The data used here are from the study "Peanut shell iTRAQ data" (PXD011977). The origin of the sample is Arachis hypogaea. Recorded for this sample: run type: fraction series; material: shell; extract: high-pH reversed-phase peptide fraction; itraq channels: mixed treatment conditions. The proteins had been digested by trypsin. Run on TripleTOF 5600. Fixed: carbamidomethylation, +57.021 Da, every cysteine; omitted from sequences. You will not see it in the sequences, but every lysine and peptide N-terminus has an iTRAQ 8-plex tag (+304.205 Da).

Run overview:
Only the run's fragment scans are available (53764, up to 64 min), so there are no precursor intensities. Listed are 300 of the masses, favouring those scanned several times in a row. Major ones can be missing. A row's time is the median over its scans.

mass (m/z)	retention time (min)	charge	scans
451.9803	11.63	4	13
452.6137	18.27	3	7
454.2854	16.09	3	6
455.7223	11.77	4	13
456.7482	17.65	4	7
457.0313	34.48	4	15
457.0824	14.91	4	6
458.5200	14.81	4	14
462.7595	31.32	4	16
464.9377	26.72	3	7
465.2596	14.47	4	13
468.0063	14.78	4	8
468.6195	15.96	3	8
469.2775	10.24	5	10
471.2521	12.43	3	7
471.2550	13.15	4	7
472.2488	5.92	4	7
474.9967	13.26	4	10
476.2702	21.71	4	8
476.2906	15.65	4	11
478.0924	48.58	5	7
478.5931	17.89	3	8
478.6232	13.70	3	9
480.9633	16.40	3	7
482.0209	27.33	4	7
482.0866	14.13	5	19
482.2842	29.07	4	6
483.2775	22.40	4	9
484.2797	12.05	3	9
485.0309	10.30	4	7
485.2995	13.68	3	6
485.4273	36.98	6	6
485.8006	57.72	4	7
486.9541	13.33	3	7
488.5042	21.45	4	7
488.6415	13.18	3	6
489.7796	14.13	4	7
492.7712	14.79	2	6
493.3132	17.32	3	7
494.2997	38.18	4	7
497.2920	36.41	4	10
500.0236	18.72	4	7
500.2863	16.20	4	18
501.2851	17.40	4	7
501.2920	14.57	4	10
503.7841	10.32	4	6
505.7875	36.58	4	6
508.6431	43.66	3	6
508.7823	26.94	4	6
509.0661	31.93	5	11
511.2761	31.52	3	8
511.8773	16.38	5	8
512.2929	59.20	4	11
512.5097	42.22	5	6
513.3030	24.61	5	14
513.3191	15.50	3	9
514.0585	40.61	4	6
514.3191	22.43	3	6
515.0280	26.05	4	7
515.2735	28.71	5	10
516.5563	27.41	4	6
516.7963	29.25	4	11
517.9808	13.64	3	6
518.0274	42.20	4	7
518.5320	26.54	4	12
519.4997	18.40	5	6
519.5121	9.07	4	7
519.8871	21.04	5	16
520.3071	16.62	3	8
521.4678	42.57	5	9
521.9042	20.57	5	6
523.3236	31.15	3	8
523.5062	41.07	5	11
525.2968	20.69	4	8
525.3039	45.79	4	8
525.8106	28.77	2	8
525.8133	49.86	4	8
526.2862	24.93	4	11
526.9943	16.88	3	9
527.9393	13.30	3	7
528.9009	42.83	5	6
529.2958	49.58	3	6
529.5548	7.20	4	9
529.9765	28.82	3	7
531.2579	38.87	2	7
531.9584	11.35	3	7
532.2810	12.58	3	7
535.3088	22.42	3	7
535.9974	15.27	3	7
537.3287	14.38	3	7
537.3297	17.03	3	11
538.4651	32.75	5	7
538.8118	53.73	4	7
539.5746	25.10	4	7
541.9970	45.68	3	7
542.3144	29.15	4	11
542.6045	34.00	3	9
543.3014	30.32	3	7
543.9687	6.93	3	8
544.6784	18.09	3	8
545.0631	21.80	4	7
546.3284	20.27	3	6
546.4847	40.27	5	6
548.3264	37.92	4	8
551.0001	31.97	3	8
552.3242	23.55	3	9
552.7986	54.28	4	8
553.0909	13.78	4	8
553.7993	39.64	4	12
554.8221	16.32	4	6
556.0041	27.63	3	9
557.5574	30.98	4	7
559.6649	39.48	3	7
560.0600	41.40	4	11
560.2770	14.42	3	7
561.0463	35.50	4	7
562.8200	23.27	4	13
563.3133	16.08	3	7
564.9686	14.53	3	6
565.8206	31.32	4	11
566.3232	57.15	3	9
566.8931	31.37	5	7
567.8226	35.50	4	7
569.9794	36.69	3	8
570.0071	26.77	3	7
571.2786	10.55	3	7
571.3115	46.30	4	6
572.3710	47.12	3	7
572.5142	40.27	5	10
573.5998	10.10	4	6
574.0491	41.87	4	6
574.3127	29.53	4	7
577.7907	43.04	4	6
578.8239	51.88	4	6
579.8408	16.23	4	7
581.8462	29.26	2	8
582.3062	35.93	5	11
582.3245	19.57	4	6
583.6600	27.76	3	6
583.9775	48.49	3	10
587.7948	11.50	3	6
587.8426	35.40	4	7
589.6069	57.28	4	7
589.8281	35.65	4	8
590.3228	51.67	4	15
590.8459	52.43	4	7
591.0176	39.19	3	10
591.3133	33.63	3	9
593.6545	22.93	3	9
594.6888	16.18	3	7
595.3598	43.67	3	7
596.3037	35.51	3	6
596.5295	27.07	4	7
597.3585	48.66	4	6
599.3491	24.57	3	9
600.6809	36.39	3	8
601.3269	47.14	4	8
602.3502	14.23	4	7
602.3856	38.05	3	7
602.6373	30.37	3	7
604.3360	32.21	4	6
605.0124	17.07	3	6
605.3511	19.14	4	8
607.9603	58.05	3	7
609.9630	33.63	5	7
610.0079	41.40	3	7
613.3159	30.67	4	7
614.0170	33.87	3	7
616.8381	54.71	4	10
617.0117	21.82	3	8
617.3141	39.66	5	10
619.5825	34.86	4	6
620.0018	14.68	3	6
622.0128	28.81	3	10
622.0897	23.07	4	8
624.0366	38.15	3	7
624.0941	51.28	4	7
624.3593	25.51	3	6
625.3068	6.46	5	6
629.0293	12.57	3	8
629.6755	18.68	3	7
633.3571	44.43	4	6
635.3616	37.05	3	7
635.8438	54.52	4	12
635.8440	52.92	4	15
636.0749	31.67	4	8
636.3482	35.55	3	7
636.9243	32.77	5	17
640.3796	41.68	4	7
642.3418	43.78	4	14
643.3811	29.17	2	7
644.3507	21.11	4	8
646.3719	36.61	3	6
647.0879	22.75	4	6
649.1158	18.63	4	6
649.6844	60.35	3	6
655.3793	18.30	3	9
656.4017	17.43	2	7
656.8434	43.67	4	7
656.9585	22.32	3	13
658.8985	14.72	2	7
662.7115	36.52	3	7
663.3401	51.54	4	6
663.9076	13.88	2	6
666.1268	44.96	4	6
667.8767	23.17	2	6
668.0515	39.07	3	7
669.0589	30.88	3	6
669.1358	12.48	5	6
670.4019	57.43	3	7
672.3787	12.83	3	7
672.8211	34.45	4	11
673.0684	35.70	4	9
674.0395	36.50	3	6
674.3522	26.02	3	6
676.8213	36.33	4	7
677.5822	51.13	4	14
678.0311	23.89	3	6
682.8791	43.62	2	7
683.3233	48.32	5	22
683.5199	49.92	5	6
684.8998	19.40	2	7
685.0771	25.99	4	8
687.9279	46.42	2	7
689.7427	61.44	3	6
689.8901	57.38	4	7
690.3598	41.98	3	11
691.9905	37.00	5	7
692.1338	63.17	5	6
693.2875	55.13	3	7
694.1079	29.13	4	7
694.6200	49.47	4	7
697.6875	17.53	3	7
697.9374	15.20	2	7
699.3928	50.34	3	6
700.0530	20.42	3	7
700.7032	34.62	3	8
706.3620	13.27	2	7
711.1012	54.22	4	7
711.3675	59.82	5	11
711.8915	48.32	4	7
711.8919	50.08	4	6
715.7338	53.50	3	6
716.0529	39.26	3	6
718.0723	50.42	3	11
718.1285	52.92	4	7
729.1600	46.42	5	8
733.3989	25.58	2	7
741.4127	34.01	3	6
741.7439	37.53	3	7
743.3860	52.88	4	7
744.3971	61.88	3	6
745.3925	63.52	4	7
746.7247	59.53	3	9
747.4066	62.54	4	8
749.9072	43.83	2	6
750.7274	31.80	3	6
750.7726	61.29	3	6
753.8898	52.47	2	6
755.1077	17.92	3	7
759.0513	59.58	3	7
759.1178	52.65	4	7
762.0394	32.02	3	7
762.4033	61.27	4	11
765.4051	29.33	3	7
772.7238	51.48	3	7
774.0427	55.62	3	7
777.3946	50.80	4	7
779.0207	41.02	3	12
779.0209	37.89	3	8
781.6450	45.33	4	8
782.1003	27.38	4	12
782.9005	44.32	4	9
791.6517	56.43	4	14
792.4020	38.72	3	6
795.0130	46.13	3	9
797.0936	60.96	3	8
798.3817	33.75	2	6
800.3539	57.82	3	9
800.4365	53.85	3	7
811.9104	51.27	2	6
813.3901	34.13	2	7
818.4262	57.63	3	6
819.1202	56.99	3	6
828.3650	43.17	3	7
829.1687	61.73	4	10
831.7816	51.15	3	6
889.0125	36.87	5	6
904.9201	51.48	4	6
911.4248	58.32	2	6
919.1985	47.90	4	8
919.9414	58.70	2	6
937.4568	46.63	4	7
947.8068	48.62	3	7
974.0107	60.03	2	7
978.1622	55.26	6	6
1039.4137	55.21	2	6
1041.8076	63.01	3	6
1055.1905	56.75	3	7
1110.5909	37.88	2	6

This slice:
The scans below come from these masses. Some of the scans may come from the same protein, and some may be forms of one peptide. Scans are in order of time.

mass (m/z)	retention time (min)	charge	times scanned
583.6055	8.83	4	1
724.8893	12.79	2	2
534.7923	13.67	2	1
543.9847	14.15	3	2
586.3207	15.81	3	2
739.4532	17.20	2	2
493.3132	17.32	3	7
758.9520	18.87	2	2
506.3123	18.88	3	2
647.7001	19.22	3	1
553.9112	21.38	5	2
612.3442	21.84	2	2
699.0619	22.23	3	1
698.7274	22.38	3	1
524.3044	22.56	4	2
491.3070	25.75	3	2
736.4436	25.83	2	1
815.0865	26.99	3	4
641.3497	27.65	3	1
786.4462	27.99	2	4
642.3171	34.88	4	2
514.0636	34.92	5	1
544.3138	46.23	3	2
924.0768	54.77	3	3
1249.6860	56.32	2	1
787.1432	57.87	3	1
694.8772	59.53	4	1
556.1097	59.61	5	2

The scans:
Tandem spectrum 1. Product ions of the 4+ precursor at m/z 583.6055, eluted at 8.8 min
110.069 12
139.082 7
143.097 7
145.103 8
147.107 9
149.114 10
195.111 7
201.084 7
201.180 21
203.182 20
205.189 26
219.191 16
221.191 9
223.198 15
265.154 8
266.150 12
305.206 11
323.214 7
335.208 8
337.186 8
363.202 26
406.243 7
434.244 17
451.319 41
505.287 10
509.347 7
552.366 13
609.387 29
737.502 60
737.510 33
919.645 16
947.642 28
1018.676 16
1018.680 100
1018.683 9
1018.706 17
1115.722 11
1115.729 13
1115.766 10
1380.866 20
Ions assigned:
y1 +K 451.319
y2 +T 552.366
y3 +G 609.387
b1 +K 737.510
b3 +PL 947.642
b4 +A 1018.683
b5 +P 1115.729
b8 +PPA 1380.866
a3 919.645
internal-APP 266.150
internal-PPAA 337.186
internal-APPP 363.202
Likeliest peptide: KPLAPPPAAAAEGTK
Assignment confidence: 0.99
Source protein: Remorin C-terminal domain-containing protein (Ahy_A08g037458, A0A445BQV4)

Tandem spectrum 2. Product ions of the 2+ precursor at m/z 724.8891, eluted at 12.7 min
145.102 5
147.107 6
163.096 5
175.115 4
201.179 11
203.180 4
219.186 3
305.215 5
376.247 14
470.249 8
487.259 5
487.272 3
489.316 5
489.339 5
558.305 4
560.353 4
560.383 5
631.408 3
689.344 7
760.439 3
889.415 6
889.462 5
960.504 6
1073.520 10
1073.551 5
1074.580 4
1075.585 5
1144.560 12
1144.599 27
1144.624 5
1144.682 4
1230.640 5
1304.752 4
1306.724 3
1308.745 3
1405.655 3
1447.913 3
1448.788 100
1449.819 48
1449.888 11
Ions assigned:
y4 487.259
y5 +A 558.305
y6 +M 689.344
y8 +AE 889.415
y10 +LA 1073.551
b1 +A 376.247
b2 +L 489.339
b4 +AA 631.408
b5 +E 760.439
precursor 1448.788
intact tag 305.215
Likeliest peptide: ALAAEMAPNTR
Assignment confidence: 0.90
Source protein: Tropinone reductase-like (DS421_19g670340, A0A6B9VES3)

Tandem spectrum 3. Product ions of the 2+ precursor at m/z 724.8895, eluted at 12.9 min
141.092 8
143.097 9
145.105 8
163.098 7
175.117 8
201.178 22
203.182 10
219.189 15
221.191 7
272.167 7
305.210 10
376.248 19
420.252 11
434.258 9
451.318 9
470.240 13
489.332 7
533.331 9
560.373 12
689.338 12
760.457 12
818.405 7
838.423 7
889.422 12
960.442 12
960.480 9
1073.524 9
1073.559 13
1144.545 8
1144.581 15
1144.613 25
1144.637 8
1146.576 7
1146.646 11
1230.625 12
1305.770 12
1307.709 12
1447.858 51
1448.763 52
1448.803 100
The same precursor as scan 2 and at about the same time. The peaks in common include scan 2's b1, b2, b5, y6 and y8.
Ions assigned:
y1 +R 175.117
y6 689.338
y8 +AE 889.422
y9 +A 960.442
y10 +L 1073.524
b1 +A 376.248
b2 +L 489.332
b3 +A 560.373
b5 +AE 760.457
y4-NH3 470.240
intact tag 305.210
Likeliest peptide: ALAAEMAPNTR
Assignment confidence: 0.99
Source protein: Tropinone reductase-like (DS421_19g670340, A0A6B9VES3)

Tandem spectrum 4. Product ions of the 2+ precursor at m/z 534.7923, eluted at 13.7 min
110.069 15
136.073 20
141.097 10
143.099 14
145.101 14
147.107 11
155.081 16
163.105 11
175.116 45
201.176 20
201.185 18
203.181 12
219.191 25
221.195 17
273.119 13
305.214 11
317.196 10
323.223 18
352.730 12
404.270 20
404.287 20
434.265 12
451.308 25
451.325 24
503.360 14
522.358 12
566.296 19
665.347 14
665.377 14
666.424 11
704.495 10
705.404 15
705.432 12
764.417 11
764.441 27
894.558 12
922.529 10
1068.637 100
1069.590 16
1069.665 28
Ions assigned: no ion series assigned
Likeliest peptide: unidentified

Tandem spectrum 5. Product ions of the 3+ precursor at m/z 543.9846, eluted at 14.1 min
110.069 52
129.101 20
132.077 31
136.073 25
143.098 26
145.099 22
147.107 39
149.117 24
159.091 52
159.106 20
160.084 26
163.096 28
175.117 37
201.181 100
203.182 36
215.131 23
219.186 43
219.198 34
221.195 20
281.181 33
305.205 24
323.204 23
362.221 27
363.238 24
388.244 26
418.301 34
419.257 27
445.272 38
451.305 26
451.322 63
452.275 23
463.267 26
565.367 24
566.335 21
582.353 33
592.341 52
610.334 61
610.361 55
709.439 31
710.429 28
Ions assigned:
y1 +K 451.322
y2 +N 565.367
b3 +GTF 610.361
b2-H2O 445.272
b3-H2O 592.341
a3 582.353
Likeliest peptide: GTFVLQDNK
Assignment confidence: 0.90
Source protein: Trafficking protein particle complex subunit 6B (Ahy_A06g027452, A0A445CNP7)

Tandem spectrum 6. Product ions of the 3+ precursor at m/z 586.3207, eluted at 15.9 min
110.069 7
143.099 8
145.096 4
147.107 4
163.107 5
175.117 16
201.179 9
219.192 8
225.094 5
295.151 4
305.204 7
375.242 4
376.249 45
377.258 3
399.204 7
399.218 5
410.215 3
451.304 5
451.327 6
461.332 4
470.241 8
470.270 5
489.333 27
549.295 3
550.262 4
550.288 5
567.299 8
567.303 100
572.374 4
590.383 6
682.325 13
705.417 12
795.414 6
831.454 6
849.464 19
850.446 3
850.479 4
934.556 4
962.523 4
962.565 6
Ions assigned:
y1 +R 175.117
y3 +SH 399.204
y4 +A 470.241
y5 +P 567.299
y6 +D 682.325
y7 +I 795.414
b1 +A 376.249
b2 +L 489.333
b3 +T 590.383
b4 +N(deam) 705.417
b6 +SG 849.464
b7 +L 962.565
y2-NH3 295.151
y5-H2O 549.295
y5-NH3 550.262
b3-H2O 572.374
b6-H2O 831.454
a2 461.332
a7 934.556
immonium H 110.069
Likeliest peptide: ALTN(deam)SGLIDPASHR
Assignment confidence: 0.95
Source protein: 2Fe-2S ferredoxin-type domain-containing protein (Ahy_B09g095250, A0A444XE35)

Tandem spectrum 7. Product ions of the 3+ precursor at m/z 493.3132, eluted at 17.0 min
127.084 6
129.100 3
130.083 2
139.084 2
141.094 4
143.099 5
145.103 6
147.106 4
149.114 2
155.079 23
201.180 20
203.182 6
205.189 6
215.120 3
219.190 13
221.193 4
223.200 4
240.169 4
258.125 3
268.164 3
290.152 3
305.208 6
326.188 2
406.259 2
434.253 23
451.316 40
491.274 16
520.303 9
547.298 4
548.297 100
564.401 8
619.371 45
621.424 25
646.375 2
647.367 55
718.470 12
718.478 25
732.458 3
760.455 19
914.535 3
Ions assigned:
y1 +K 451.316
y2 +I 564.401
y3 +G 621.424
y4 +P 718.478
b1 +E 434.253
b2 +G 491.274
b3 +G 548.297
b4 +V 647.367
b5 +L 760.455
b7 +PG 914.535
a1 406.259
a3 520.303
a4 619.371
a5 732.458
internal-LPG 268.164
Likeliest peptide: EGGVLPGIK
Assignment confidence: 0.99
Source protein: Fructose-bisphosphate aldolase (Ahy_A07g032979, T2B9M0)

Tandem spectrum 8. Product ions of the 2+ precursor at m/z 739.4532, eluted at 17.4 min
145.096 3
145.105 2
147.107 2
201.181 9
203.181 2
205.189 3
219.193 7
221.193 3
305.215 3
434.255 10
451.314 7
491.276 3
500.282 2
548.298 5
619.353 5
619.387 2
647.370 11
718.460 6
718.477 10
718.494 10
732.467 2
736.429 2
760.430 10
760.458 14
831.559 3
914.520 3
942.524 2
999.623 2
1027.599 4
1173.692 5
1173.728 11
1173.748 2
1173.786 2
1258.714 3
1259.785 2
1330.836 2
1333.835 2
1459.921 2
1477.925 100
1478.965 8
Same neutral mass as scan 7, in a different charge state and at about the same time. The peaks in common include scan 7's b1, b2, b3, b4, b5, b7, y1 and y4.
Ions assigned:
y1 +K 451.314
y4 +PGI 718.477
y5 +L 831.559
b1 +E 434.255
b2 +G 491.276
b3 +G 548.298
b4 +V 647.370
b5 +L 760.458
b7 +PG 914.520
b8 +I 1027.599
precursor 1477.925
intact tag 305.215
Likeliest peptide: EGGVLPGIK
Assignment confidence: 0.99
Source protein: Fructose-bisphosphate aldolase (Ahy_A07g032979, T2B9M0)

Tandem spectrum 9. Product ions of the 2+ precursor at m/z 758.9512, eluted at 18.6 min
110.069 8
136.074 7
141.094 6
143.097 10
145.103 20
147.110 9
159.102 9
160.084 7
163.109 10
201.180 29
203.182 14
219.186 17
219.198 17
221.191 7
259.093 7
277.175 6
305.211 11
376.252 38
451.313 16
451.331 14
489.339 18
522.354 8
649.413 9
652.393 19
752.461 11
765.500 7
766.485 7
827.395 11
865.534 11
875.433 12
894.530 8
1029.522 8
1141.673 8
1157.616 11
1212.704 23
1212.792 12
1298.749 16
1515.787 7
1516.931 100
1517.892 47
Ions assigned:
y1 +K 451.313
y2 +A 522.354
y5 +LET 865.534
y7 +IY 1141.673
b1 +A 376.252
b2 +I 489.339
b3 +Y 652.393
b5 +LE 894.530
precursor 1516.931
immonium Y 136.074
intact tag 305.211
Likeliest peptide: AIYLETAK
Assignment confidence: 0.99
Source protein: Acyl-CoA dehydrogenase IBR3 (Ahy_Scaffold6g108257, A0A444WQ05)

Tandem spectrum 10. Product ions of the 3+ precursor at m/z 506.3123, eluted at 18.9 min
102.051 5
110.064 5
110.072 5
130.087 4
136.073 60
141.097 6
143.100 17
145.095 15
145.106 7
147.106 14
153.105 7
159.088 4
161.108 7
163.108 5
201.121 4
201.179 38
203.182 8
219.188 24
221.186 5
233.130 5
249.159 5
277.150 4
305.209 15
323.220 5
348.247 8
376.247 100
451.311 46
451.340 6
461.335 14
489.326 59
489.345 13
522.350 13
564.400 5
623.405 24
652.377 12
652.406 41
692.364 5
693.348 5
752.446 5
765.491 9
Same neutral mass as scan 9, at another charge and at about the same time. Shared peaks include scan 9's b1, b2, b3, y1 and y2.
Ions assigned:
y1 +K 451.311
y2 +A 522.350
y3 +T 623.405
y4 +E 752.446
b1 +A 376.247
b2 +I 489.326
b3 +Y 652.406
b4 +L 765.491
a2 461.335
immonium Y 136.073
intact tag 305.209
Likeliest peptide: AIYLETAK
Assignment confidence: 0.99
Source protein: Acyl-CoA dehydrogenase IBR3 (Ahy_Scaffold6g108257, A0A444WQ05)

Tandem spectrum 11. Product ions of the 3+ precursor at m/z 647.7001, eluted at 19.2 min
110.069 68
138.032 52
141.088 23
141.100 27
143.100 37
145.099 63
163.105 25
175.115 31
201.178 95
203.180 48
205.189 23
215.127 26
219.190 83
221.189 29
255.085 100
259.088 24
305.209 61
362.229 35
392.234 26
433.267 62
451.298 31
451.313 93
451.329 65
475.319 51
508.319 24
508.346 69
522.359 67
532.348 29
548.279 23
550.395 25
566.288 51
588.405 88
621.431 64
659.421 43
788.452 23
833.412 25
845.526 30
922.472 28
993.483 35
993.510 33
Ions assigned:
y1 +K 451.313
y2 +G 508.346
y3 +I 621.431
b1 +G 362.229
b2 +I 475.319
b3 +L 588.405
Likeliest peptide: GILAADESTGTIGK
Assignment confidence: 0.90
Source protein: Fructose-bisphosphate aldolase (Ahy_A07g032979, T2B9M0)

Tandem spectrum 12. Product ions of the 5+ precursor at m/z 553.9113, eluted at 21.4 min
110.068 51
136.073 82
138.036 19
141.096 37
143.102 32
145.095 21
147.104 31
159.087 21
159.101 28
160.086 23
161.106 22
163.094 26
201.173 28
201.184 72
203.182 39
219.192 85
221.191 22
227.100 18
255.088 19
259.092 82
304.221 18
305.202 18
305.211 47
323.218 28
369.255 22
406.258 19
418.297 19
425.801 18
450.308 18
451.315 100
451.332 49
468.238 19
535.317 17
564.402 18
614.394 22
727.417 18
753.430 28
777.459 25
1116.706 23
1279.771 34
Ions assigned:
y1 +K 451.315
y3 +EF 727.417
b1^2 +K 369.255
b2^2 +I 425.801
b4 +HE 1116.706
b5 +Y 1279.771
b7^2 +PE 753.430
immonium Y 136.073
intact tag 305.211
Likeliest peptide: KIHEYPELQYEEFK
Assignment confidence: 0.99
Source protein: a variant or close relative of Peptidase M20 dimerisation domain-containing protein (Ahy_B09g095086, A0A444XDA0)

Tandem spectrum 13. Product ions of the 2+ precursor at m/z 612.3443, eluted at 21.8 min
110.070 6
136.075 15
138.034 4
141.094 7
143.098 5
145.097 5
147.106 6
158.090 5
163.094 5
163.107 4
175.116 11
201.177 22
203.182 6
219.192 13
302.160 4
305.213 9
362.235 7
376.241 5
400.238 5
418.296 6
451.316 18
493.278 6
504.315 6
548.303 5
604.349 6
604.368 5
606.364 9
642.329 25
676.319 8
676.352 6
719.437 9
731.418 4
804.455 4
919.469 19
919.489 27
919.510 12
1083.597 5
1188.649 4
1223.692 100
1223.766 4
Ions assigned:
y1 +R 175.116
y6 731.418
b1 +G 362.235
b2 +M 493.278
b3 +L 606.364
b4 +L 719.437
y1-NH3 158.090
precursor 1223.692
intact tag 305.213
Likeliest peptide: GMLLMAQR
Assignment confidence: 0.90
Source protein: Acyl-CoA dehydrogenase IBR3 (Ahy_Scaffold6g108257, A0A444WQ05)

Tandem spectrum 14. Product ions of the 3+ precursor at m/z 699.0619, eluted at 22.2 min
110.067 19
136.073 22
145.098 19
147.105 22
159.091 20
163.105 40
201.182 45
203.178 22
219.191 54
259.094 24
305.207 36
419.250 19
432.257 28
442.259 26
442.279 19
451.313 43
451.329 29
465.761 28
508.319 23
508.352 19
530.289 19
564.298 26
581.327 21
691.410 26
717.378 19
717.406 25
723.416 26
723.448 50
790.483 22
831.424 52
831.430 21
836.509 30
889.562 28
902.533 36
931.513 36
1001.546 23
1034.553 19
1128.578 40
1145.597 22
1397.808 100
Ions assigned:
y1 +K 451.313
y4 +GTN 723.416
y5 +L 836.509
b1 +H 442.279
b3 +FQ 717.406
b4 +N 831.430
b5^2 +V 465.761
b6 +A 1001.546
b8 +GS 1145.597
b8-NH3 1128.578
b8-H2O^2 564.298
Likeliest peptide: HFQNVAGSLLGTNK with an M+1 precursor
Assignment confidence: 0.90
Source protein: Peptidase M20 dimerisation domain-containing protein (Ahy_B09g095086, A0A444XDA0)

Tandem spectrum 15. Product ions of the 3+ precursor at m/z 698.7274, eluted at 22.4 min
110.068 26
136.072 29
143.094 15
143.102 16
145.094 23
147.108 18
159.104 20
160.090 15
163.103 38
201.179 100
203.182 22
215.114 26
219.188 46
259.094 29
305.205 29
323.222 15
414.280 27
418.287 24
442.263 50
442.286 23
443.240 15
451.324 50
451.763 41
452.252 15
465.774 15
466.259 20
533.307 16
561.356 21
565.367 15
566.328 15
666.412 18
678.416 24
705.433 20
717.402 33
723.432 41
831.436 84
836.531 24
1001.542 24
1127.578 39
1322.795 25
Ions assigned:
y1 +K 451.324
y2 +N 565.367
y3 +T 666.412
y4 +G 723.432
b1 +H 442.263
b3 +FQ 717.402
b4 +N 831.436
b6 +VA 1001.542
y4-H2O 705.433
b8-H2O 1127.578
a1 414.280
a2 561.356
Likeliest peptide: HFQNVAGSLLGTNK
Assignment confidence: 0.99
Source protein: Peptidase M20 dimerisation domain-containing protein (Ahy_B09g095086, A0A444XDA0)

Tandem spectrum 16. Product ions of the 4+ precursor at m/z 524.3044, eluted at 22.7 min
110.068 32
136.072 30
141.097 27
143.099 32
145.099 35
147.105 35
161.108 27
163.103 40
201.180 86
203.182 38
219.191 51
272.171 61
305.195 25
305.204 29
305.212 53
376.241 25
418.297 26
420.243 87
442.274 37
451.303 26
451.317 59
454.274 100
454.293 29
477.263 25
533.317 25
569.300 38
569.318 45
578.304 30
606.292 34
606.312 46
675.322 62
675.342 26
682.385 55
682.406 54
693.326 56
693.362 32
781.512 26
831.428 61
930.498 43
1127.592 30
Same neutral mass as scan 15, in a different charge state and at about the same time. Shared peaks include that scan's b1, b4 and y1.
Ions assigned:
y1 +K 451.317
b1 +H 442.274
b4 +FQN 831.428
b5 +V 930.498
b8-H2O 1127.592
intact tag 305.212
Likeliest peptide: HFQNVAGSLLGTNK
Assignment confidence: 0.90
Source protein: Peptidase M20 dimerisation domain-containing protein (Ahy_B09g095086, A0A444XDA0)

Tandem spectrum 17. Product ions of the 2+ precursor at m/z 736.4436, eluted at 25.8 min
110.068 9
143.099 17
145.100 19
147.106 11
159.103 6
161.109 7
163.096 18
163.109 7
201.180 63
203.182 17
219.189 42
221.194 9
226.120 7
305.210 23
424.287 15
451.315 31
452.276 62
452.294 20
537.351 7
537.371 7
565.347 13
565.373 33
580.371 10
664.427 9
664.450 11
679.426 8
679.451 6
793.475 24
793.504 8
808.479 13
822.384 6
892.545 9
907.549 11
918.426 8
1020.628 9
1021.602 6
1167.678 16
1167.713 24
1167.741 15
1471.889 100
Ions assigned:
y1 +K 451.315
y2 +E 580.371
y3 +V 679.426
y4 +E 808.479
y5 +V 907.549
y6 +I 1020.628
b1 +F 452.276
b2 +I 565.373
b3 +V 664.427
b4 +E 793.475
b5 +V 892.545
b6 +E 1021.602
a1 424.287
a2 537.371
Likeliest peptide: FIVEVEK
Assignment confidence: 0.50
Could also be: FLVEVEK, probability 0.50
Mass alone cannot separate the I and L versions.
Source protein: Ethylene receptor (Ahy_B09g098132, A0A444XR75)

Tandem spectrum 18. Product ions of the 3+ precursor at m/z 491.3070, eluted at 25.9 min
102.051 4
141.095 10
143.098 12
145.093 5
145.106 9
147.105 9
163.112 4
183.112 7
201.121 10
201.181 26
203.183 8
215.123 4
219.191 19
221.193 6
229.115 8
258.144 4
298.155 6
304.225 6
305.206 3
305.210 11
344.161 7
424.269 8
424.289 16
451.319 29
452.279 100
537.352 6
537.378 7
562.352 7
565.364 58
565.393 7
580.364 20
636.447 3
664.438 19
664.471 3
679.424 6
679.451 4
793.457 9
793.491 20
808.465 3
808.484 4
Ions assigned:
y1 +K 451.319
y2 +E 580.364
y3 +V 679.424
y4 +E 808.465
b1 +F 452.279
b2 +I 565.364
b3 +V 664.438
b4 +E 793.491
y2-H2O 562.352
a1 424.289
a2 537.378
a3 636.447
intact tag 305.210
Likeliest peptide: FIVEVEK
Assignment confidence: 0.50
Could also be: FLVEVEK, probability 0.50
Mass alone cannot separate the I and L versions.
Source protein: Ethylene receptor (Ahy_B09g098132, A0A444XR75)

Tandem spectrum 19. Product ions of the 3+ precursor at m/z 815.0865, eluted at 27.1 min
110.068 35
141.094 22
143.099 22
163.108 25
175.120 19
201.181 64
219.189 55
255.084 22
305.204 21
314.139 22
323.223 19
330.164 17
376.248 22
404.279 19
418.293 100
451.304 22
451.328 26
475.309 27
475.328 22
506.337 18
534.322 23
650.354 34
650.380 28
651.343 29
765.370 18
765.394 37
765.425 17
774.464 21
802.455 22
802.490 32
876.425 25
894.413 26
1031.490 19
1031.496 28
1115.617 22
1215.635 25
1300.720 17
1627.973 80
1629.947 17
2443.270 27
Ions assigned:
y1 +R 175.120
y6 650.354
y7 +N(deam) 765.394
y9 +HE 1031.490
y11 +AI 1215.635
b1 +I 418.293
b2 +G 475.309
b5 +PTE 802.455
y8-H2O 876.425
a5 774.464
precursor 2443.270
internal-SEL 330.164
Likeliest peptide: IGPTEPSELAIHEN(deam)AYGLAR
Assignment confidence: 0.45
Source protein: Fructose-bisphosphate aldolase (Ahy_A07g032979, T2B9M0), if the peptide is right

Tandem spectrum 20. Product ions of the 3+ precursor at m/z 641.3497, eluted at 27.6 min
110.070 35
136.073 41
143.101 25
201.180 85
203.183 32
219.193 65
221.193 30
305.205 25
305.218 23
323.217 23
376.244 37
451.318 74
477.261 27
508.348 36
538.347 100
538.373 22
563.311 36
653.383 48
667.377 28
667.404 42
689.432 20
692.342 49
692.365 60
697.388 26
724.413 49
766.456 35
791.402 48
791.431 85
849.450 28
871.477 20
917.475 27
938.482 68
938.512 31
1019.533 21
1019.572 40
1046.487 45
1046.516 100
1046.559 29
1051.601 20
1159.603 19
Ions assigned:
y1 +K 451.318
y2 +S 538.347
y3 +N(deam) 653.383
y4 +A 724.413
y5 +F 871.477
b2 +GD 477.261
b4 +SQ 692.342
b5 +V 791.431
b6 +F 938.482
Likeliest peptide: GDSQVFLFAN(deam)SK
Assignment confidence: 0.99
Source protein: Large ribosomal subunit protein eL24 (Ahy_A02g005568, A0A445E7L6)

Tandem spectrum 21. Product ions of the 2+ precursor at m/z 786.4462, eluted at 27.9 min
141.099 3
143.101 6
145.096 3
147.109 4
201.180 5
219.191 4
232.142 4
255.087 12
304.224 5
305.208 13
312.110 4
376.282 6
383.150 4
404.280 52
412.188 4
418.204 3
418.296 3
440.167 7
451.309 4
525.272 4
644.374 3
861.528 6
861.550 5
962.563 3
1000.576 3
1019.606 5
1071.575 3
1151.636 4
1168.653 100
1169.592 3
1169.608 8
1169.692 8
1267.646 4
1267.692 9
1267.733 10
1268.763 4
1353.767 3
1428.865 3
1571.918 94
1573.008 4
Ions assigned:
y2 +GR 232.142
y4 +GE 418.204
y6 +IL 644.374
y10 1071.575
y11 +P 1168.653
b1 +V 404.280
a1 376.282
Likeliest peptide: VPAENIILGEGR
Assignment confidence: 0.90
Source protein: Acyl-CoA dehydrogenase IBR3 (Ahy_Scaffold6g108257, A0A444WQ05)

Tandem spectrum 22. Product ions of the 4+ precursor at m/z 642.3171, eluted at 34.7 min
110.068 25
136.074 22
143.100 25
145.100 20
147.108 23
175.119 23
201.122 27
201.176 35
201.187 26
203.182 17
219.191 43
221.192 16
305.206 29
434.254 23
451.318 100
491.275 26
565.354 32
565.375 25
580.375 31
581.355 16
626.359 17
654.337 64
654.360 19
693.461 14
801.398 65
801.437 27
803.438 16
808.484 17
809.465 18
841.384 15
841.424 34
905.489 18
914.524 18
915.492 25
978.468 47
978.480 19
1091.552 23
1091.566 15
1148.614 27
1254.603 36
Ions assigned:
y1 +K 451.318
y2 +N 565.354
b5 978.468
b6 +I 1091.552
b7 +Y 1254.603
immonium Y 136.074
Likeliest peptide: FMEEHIYPMENEFNK
Assignment confidence: 0.90
Source protein: Acyl-CoA dehydrogenase IBR3 (Ahy_Scaffold6g108257, A0A444WQ05)

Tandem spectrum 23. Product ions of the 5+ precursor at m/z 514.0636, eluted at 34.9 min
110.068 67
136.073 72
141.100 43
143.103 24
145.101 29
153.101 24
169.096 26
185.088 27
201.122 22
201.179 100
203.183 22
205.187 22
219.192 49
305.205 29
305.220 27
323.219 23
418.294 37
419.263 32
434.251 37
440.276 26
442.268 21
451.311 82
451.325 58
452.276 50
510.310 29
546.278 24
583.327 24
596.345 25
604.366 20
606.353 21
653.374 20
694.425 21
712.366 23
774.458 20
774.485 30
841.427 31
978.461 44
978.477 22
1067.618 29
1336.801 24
Ions assigned:
y1 +K 451.325
b1 +F 452.276
b2 +M 583.327
b3 +E 712.366
b5 +EH 978.461
b6^2 +I 546.278
immonium H 110.068
immonium Y 136.073
Likeliest peptide: FMEEHIYPMENEFNK
Assignment confidence: 0.90
Source protein: Acyl-CoA dehydrogenase IBR3 (Ahy_Scaffold6g108257, A0A444WQ05)

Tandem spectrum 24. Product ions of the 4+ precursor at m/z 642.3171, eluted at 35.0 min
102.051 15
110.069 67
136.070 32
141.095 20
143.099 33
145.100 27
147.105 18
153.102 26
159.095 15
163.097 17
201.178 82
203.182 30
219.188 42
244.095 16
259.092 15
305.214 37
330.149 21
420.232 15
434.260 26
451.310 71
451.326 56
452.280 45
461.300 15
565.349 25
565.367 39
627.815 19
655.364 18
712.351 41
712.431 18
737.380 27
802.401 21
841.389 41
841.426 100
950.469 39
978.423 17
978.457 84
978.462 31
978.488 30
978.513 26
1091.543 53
The same precursor as scan 22 and at about the same time. Shared peaks include scan 22's b5, b6, y1 and y2.
Ions assigned:
y1 +K 451.326
y2 +N 565.367
y3 +F 712.431
b1 +F 452.280
b3 +ME 712.351
b5 +EH 978.462
b6 +I 1091.543
b7^2 +Y 627.815
a5 950.469
immonium H 110.069
intact tag 305.214
Likeliest peptide: FMEEHIYPMENEFNK
Assignment confidence: 0.99
Source protein: Acyl-CoA dehydrogenase IBR3 (Ahy_Scaffold6g108257, A0A444WQ05)

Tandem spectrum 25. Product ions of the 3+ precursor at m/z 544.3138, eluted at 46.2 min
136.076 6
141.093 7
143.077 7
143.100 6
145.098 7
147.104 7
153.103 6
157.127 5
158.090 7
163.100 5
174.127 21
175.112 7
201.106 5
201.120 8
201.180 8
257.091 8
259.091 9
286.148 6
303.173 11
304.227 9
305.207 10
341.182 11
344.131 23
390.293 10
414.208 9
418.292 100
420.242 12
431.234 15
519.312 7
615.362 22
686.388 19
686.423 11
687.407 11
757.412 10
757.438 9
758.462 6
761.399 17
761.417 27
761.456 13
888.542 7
Ions assigned:
y3 +AGR 303.173
y4 +Q 431.234
y6 +AI 615.362
y7 +A 686.388
y8 +A 757.438
b1 +L 418.292
b4 +PMD 761.417
y1-NH3 158.090
y3-NH3 286.148
y4-NH3 414.208
a1 390.293
Likeliest peptide: LPMDLAAAIQAGR
Assignment confidence: 0.99
Source protein: DYW domain-containing protein (Ahy_B03g067468, A0A445A6W8)

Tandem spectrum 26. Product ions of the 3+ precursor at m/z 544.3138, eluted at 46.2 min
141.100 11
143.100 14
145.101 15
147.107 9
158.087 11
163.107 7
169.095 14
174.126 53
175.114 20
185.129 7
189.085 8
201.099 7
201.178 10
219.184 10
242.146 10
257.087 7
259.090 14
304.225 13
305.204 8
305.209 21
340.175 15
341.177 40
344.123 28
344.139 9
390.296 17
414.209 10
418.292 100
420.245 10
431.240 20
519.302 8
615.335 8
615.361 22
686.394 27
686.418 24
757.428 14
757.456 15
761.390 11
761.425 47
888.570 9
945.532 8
The same precursor as scan 25 and at about the same time. The peaks in common include that scan's b1, b4, y4, y6, y7 and y8.
Ions assigned:
y4 431.240
y6 +AI 615.361
y7 +A 686.394
y8 +A 757.428
b1 +L 418.292
b4 +PMD 761.425
b6 +LA 945.532
y4-NH3 414.209
a1 390.296
Likeliest peptide: LPMDLAAAIQAGR
Assignment confidence: 0.99
Source protein: DYW domain-containing protein (Ahy_B03g067468, A0A445A6W8)

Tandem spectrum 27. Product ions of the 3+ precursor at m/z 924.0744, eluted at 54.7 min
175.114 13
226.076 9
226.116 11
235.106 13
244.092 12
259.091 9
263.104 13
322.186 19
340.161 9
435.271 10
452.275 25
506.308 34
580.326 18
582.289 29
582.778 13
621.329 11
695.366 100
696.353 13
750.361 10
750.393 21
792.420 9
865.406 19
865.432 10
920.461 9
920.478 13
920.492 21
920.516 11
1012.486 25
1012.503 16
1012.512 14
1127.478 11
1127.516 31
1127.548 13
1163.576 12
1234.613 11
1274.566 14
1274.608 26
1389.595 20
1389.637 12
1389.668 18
Ions assigned:
y2 +FR 322.186
y3 +I 435.271
y4 +A 506.308
y5 +D 621.329
y6 +E 750.393
y7 +D 865.406
y8 +F 1012.486
y9 +D 1127.516
y10 +F 1274.566
y11 +D 1389.595
b1 +F 452.275
b3 +QD 695.366
b4 +P 792.420
b5 +Q 920.478
b7 +NE 1163.576
b8 +A 1234.613
internal-PQ 226.116
internal-FD-CO 235.106
internal-QD 244.092
internal-FD 263.104
internal-PQN 340.161
Likeliest peptide: FQDPQNEAFDFDFDEDAIFR
Assignment confidence: 0.99
Source protein: Uncharacterized protein (Ahy_A07g031789, A0A445C4Y2)

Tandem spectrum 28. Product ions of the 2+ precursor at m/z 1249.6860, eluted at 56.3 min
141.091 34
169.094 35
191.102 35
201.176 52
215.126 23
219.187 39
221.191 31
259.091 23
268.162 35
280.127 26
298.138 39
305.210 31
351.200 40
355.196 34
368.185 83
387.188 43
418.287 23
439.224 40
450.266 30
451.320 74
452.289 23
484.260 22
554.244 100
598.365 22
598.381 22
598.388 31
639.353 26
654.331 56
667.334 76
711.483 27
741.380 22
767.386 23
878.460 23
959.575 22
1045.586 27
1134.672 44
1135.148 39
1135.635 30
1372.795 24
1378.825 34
Ions assigned: no ion series assigned
Likeliest peptide: no reliable match

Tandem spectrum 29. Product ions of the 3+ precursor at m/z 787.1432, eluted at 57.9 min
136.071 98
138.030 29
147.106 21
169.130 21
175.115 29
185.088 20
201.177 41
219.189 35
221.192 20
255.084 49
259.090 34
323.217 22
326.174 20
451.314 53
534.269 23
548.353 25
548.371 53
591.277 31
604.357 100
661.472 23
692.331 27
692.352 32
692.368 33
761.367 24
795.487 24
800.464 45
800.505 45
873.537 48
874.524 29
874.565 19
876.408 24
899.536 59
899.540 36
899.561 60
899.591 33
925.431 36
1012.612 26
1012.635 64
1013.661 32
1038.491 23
Ions assigned:
y1 +K 451.314
y2 +P 548.371
y5 +PDL 873.537
b3 +ALD 604.357
b6 +PVV 899.561
b7 +L 1012.635
Likeliest peptide: ALDPVVLYVLVPDLPK
Assignment confidence: 0.90
Source protein: Diphthine--ammonia ligase (Ahy_A06g029093, A0A445CSF3)

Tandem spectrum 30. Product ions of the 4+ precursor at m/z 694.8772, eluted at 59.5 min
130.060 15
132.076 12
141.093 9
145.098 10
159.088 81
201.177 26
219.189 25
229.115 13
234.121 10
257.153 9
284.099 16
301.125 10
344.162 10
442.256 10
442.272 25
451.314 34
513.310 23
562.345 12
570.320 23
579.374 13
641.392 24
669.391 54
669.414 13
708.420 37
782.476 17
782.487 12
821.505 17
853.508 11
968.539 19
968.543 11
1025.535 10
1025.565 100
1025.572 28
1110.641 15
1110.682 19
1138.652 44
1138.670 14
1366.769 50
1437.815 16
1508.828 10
Ions assigned:
y1 +K 451.314
y2 +Q 579.374
y3 +E 708.420
y4 +I 821.505
b1 +H 442.272
b2 +A 513.310
b2^2 257.153
b3 +G 570.320
b4 +V 669.391
b5 +L 782.487
b6 +A 853.508
b7 +D 968.543
b8 +G 1025.565
b9 +L 1138.652
b11 +ID 1366.769
b12 +A 1437.815
b13 +A 1508.828
y2-NH3 562.345
Likeliest peptide: HAGVLADGLIDAAWNFIEQK
Assignment confidence: 0.99
Source protein: Acyl-CoA dehydrogenase IBR3 (Ahy_Scaffold6g108257, A0A444WQ05)

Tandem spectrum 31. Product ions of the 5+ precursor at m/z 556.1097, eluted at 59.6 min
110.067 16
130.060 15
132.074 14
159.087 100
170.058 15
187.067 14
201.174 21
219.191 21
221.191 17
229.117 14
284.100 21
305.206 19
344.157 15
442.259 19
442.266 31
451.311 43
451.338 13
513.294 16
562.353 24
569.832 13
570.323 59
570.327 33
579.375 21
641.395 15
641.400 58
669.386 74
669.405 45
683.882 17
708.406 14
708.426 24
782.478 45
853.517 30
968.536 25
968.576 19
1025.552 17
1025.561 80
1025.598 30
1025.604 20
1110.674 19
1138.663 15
Same neutral mass as scan 30, at another charge and at about the same time. Recurring here: that scan's b5, b6, b7, b8, b9, y1, y2 and y3.
Ions assigned:
y1 +K 451.311
y2 +Q 579.375
y3 +E 708.426
y5 +FI 968.576
b1 +H 442.266
b3 +AG 570.327
b4 +V 669.405
b5 +L 782.478
b6 +A 853.517
b7 +D 968.536
b8 +G 1025.561
b8^2 513.294
b9 +L 1138.663
b9^2 569.832
b11^2 +ID 683.882
y2-NH3 562.353
a4 641.400
internal-ID 229.117
Likeliest peptide: HAGVLADGLIDAAWNFIEQK
Assignment confidence: 0.99
Source protein: Acyl-CoA dehydrogenase IBR3 (Ahy_Scaffold6g108257, A0A444WQ05)

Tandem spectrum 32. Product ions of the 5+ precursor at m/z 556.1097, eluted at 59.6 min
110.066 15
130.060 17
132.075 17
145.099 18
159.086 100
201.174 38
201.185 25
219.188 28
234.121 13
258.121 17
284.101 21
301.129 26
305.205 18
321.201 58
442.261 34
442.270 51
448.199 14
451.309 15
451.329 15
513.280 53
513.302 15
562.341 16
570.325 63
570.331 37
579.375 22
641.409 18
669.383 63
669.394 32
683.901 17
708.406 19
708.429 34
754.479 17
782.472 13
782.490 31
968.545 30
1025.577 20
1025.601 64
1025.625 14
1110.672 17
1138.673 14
Same precursor as scan 31 and at about the same time. Shared peaks include scan 31's b3, b4, b5, b7, b8, b9, y2 and y3.
Ions assigned:
y2 +QK 579.375
y3 +E 708.429
b1 +H 442.270
b2 +A 513.302
b3 +G 570.331
b4 +V 669.394
b5 +L 782.490
b7 +AD 968.545
b8 +G 1025.577
b8^2 513.280
b9 +L 1138.673
y2-NH3 562.341
internal-WNF 448.199
Likeliest peptide: HAGVLADGLIDAAWNFIEQK
Assignment confidence: 0.99
Source protein: Acyl-CoA dehydrogenase IBR3 (Ahy_Scaffold6g108257, A0A444WQ05)

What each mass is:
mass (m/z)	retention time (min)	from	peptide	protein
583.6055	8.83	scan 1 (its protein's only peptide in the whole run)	KPLAPPPAAAAEGTK	Remorin C-terminal domain-containing protein (A0A445BQV4) (rests on one peptide)
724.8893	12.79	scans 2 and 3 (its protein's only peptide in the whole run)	ALAAEMAPNTR	Tropinone reductase-like (A0A6B9VES3) (rests on one peptide)
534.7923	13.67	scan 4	no label	-
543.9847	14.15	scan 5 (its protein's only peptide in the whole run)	GTFVLQDNK	Trafficking protein particle complex subunit 6B (A0A445CNP7) (rests on one peptide)
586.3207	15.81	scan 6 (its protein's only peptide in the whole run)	ALTN(deam)SGLIDPASHR	2Fe-2S ferredoxin-type domain-containing protein (A0A444XE35) (rests on one peptide)
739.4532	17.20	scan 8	EGGVLPGIK	Fructose-bisphosphate aldolase (T2B9M0)
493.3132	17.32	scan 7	EGGVLPGIK	Fructose-bisphosphate aldolase (T2B9M0)
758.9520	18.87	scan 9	AIYLETAK	Acyl-CoA dehydrogenase IBR3 (A0A444WQ05)
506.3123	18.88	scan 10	AIYLETAK	Acyl-CoA dehydrogenase IBR3 (A0A444WQ05)
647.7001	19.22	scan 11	GILAADESTGTIGK	Fructose-bisphosphate aldolase (T2B9M0)
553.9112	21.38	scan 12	KIHEYPELQYEEFK	a variant or close relative of Peptidase M20 dimerisation domain-containing protein (A0A444XDA0)
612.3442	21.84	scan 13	GMLLMAQR	Acyl-CoA dehydrogenase IBR3 (A0A444WQ05)
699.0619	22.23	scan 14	HFQNVAGSLLGTNK with an M+1 precursor	Peptidase M20 dimerisation domain-containing protein (A0A444XDA0)
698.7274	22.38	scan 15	HFQNVAGSLLGTNK	Peptidase M20 dimerisation domain-containing protein (A0A444XDA0)
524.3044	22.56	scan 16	HFQNVAGSLLGTNK	Peptidase M20 dimerisation domain-containing protein (A0A444XDA0)
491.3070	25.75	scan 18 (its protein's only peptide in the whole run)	FIVEVEK (I or L uncertain)	Ethylene receptor (A0A444XR75) (rests on one peptide)
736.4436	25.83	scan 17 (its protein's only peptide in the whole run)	FIVEVEK (I or L uncertain)	Ethylene receptor (A0A444XR75) (rests on one peptide)
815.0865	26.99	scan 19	IGPTEPSELAIHEN(deam)AYGLAR (only a guess)	Fructose-bisphosphate aldolase (T2B9M0), if the peptide is right
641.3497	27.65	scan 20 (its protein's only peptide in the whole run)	GDSQVFLFAN(deam)SK	Large ribosomal subunit protein eL24 (A0A445E7L6) (rests on one peptide)
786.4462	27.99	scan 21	VPAENIILGEGR	Acyl-CoA dehydrogenase IBR3 (A0A444WQ05)
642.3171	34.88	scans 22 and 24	FMEEHIYPMENEFNK	Acyl-CoA dehydrogenase IBR3 (A0A444WQ05)
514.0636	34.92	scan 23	FMEEHIYPMENEFNK	Acyl-CoA dehydrogenase IBR3 (A0A444WQ05)
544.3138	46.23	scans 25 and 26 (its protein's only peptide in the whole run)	LPMDLAAAIQAGR	DYW domain-containing protein (A0A445A6W8) (rests on one peptide)
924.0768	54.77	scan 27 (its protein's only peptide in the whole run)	FQDPQNEAFDFDFDEDAIFR	Uncharacterized protein (A0A445C4Y2) (rests on one peptide)
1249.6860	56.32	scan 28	no label	-
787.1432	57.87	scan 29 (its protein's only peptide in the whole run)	ALDPVVLYVLVPDLPK	Diphthine--ammonia ligase (A0A445CSF3) (rests on one peptide)
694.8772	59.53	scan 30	HAGVLADGLIDAAWNFIEQK	Acyl-CoA dehydrogenase IBR3 (A0A444WQ05)
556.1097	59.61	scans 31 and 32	HAGVLADGLIDAAWNFIEQK	Acyl-CoA dehydrogenase IBR3 (A0A444WQ05)

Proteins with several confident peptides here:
- Scans 7, 8 and 11: 2 peptides of Fructose-bisphosphate aldolase (Ahy_A07g032979, T2B9M0). These scans cover residues 25-38 and 95-103 of its 358 residues. Scan 19 may belong here too.
- Scans 9, 10, 13, 21, 22, 23, 24, 30, 31 and 32: 5 peptides of Acyl-CoA dehydrogenase IBR3 (Ahy_Scaffold6g108257, A0A444WQ05). These scans cover residues 148-155, 352-371, 422-436, 662-673 and 700-707 of its 828 residues.
- Scans 12, 14, 15 and 16: 2 peptides of Peptidase M20 dimerisation domain-containing protein (Ahy_B09g095086, A0A444XDA0) or of its close relatives.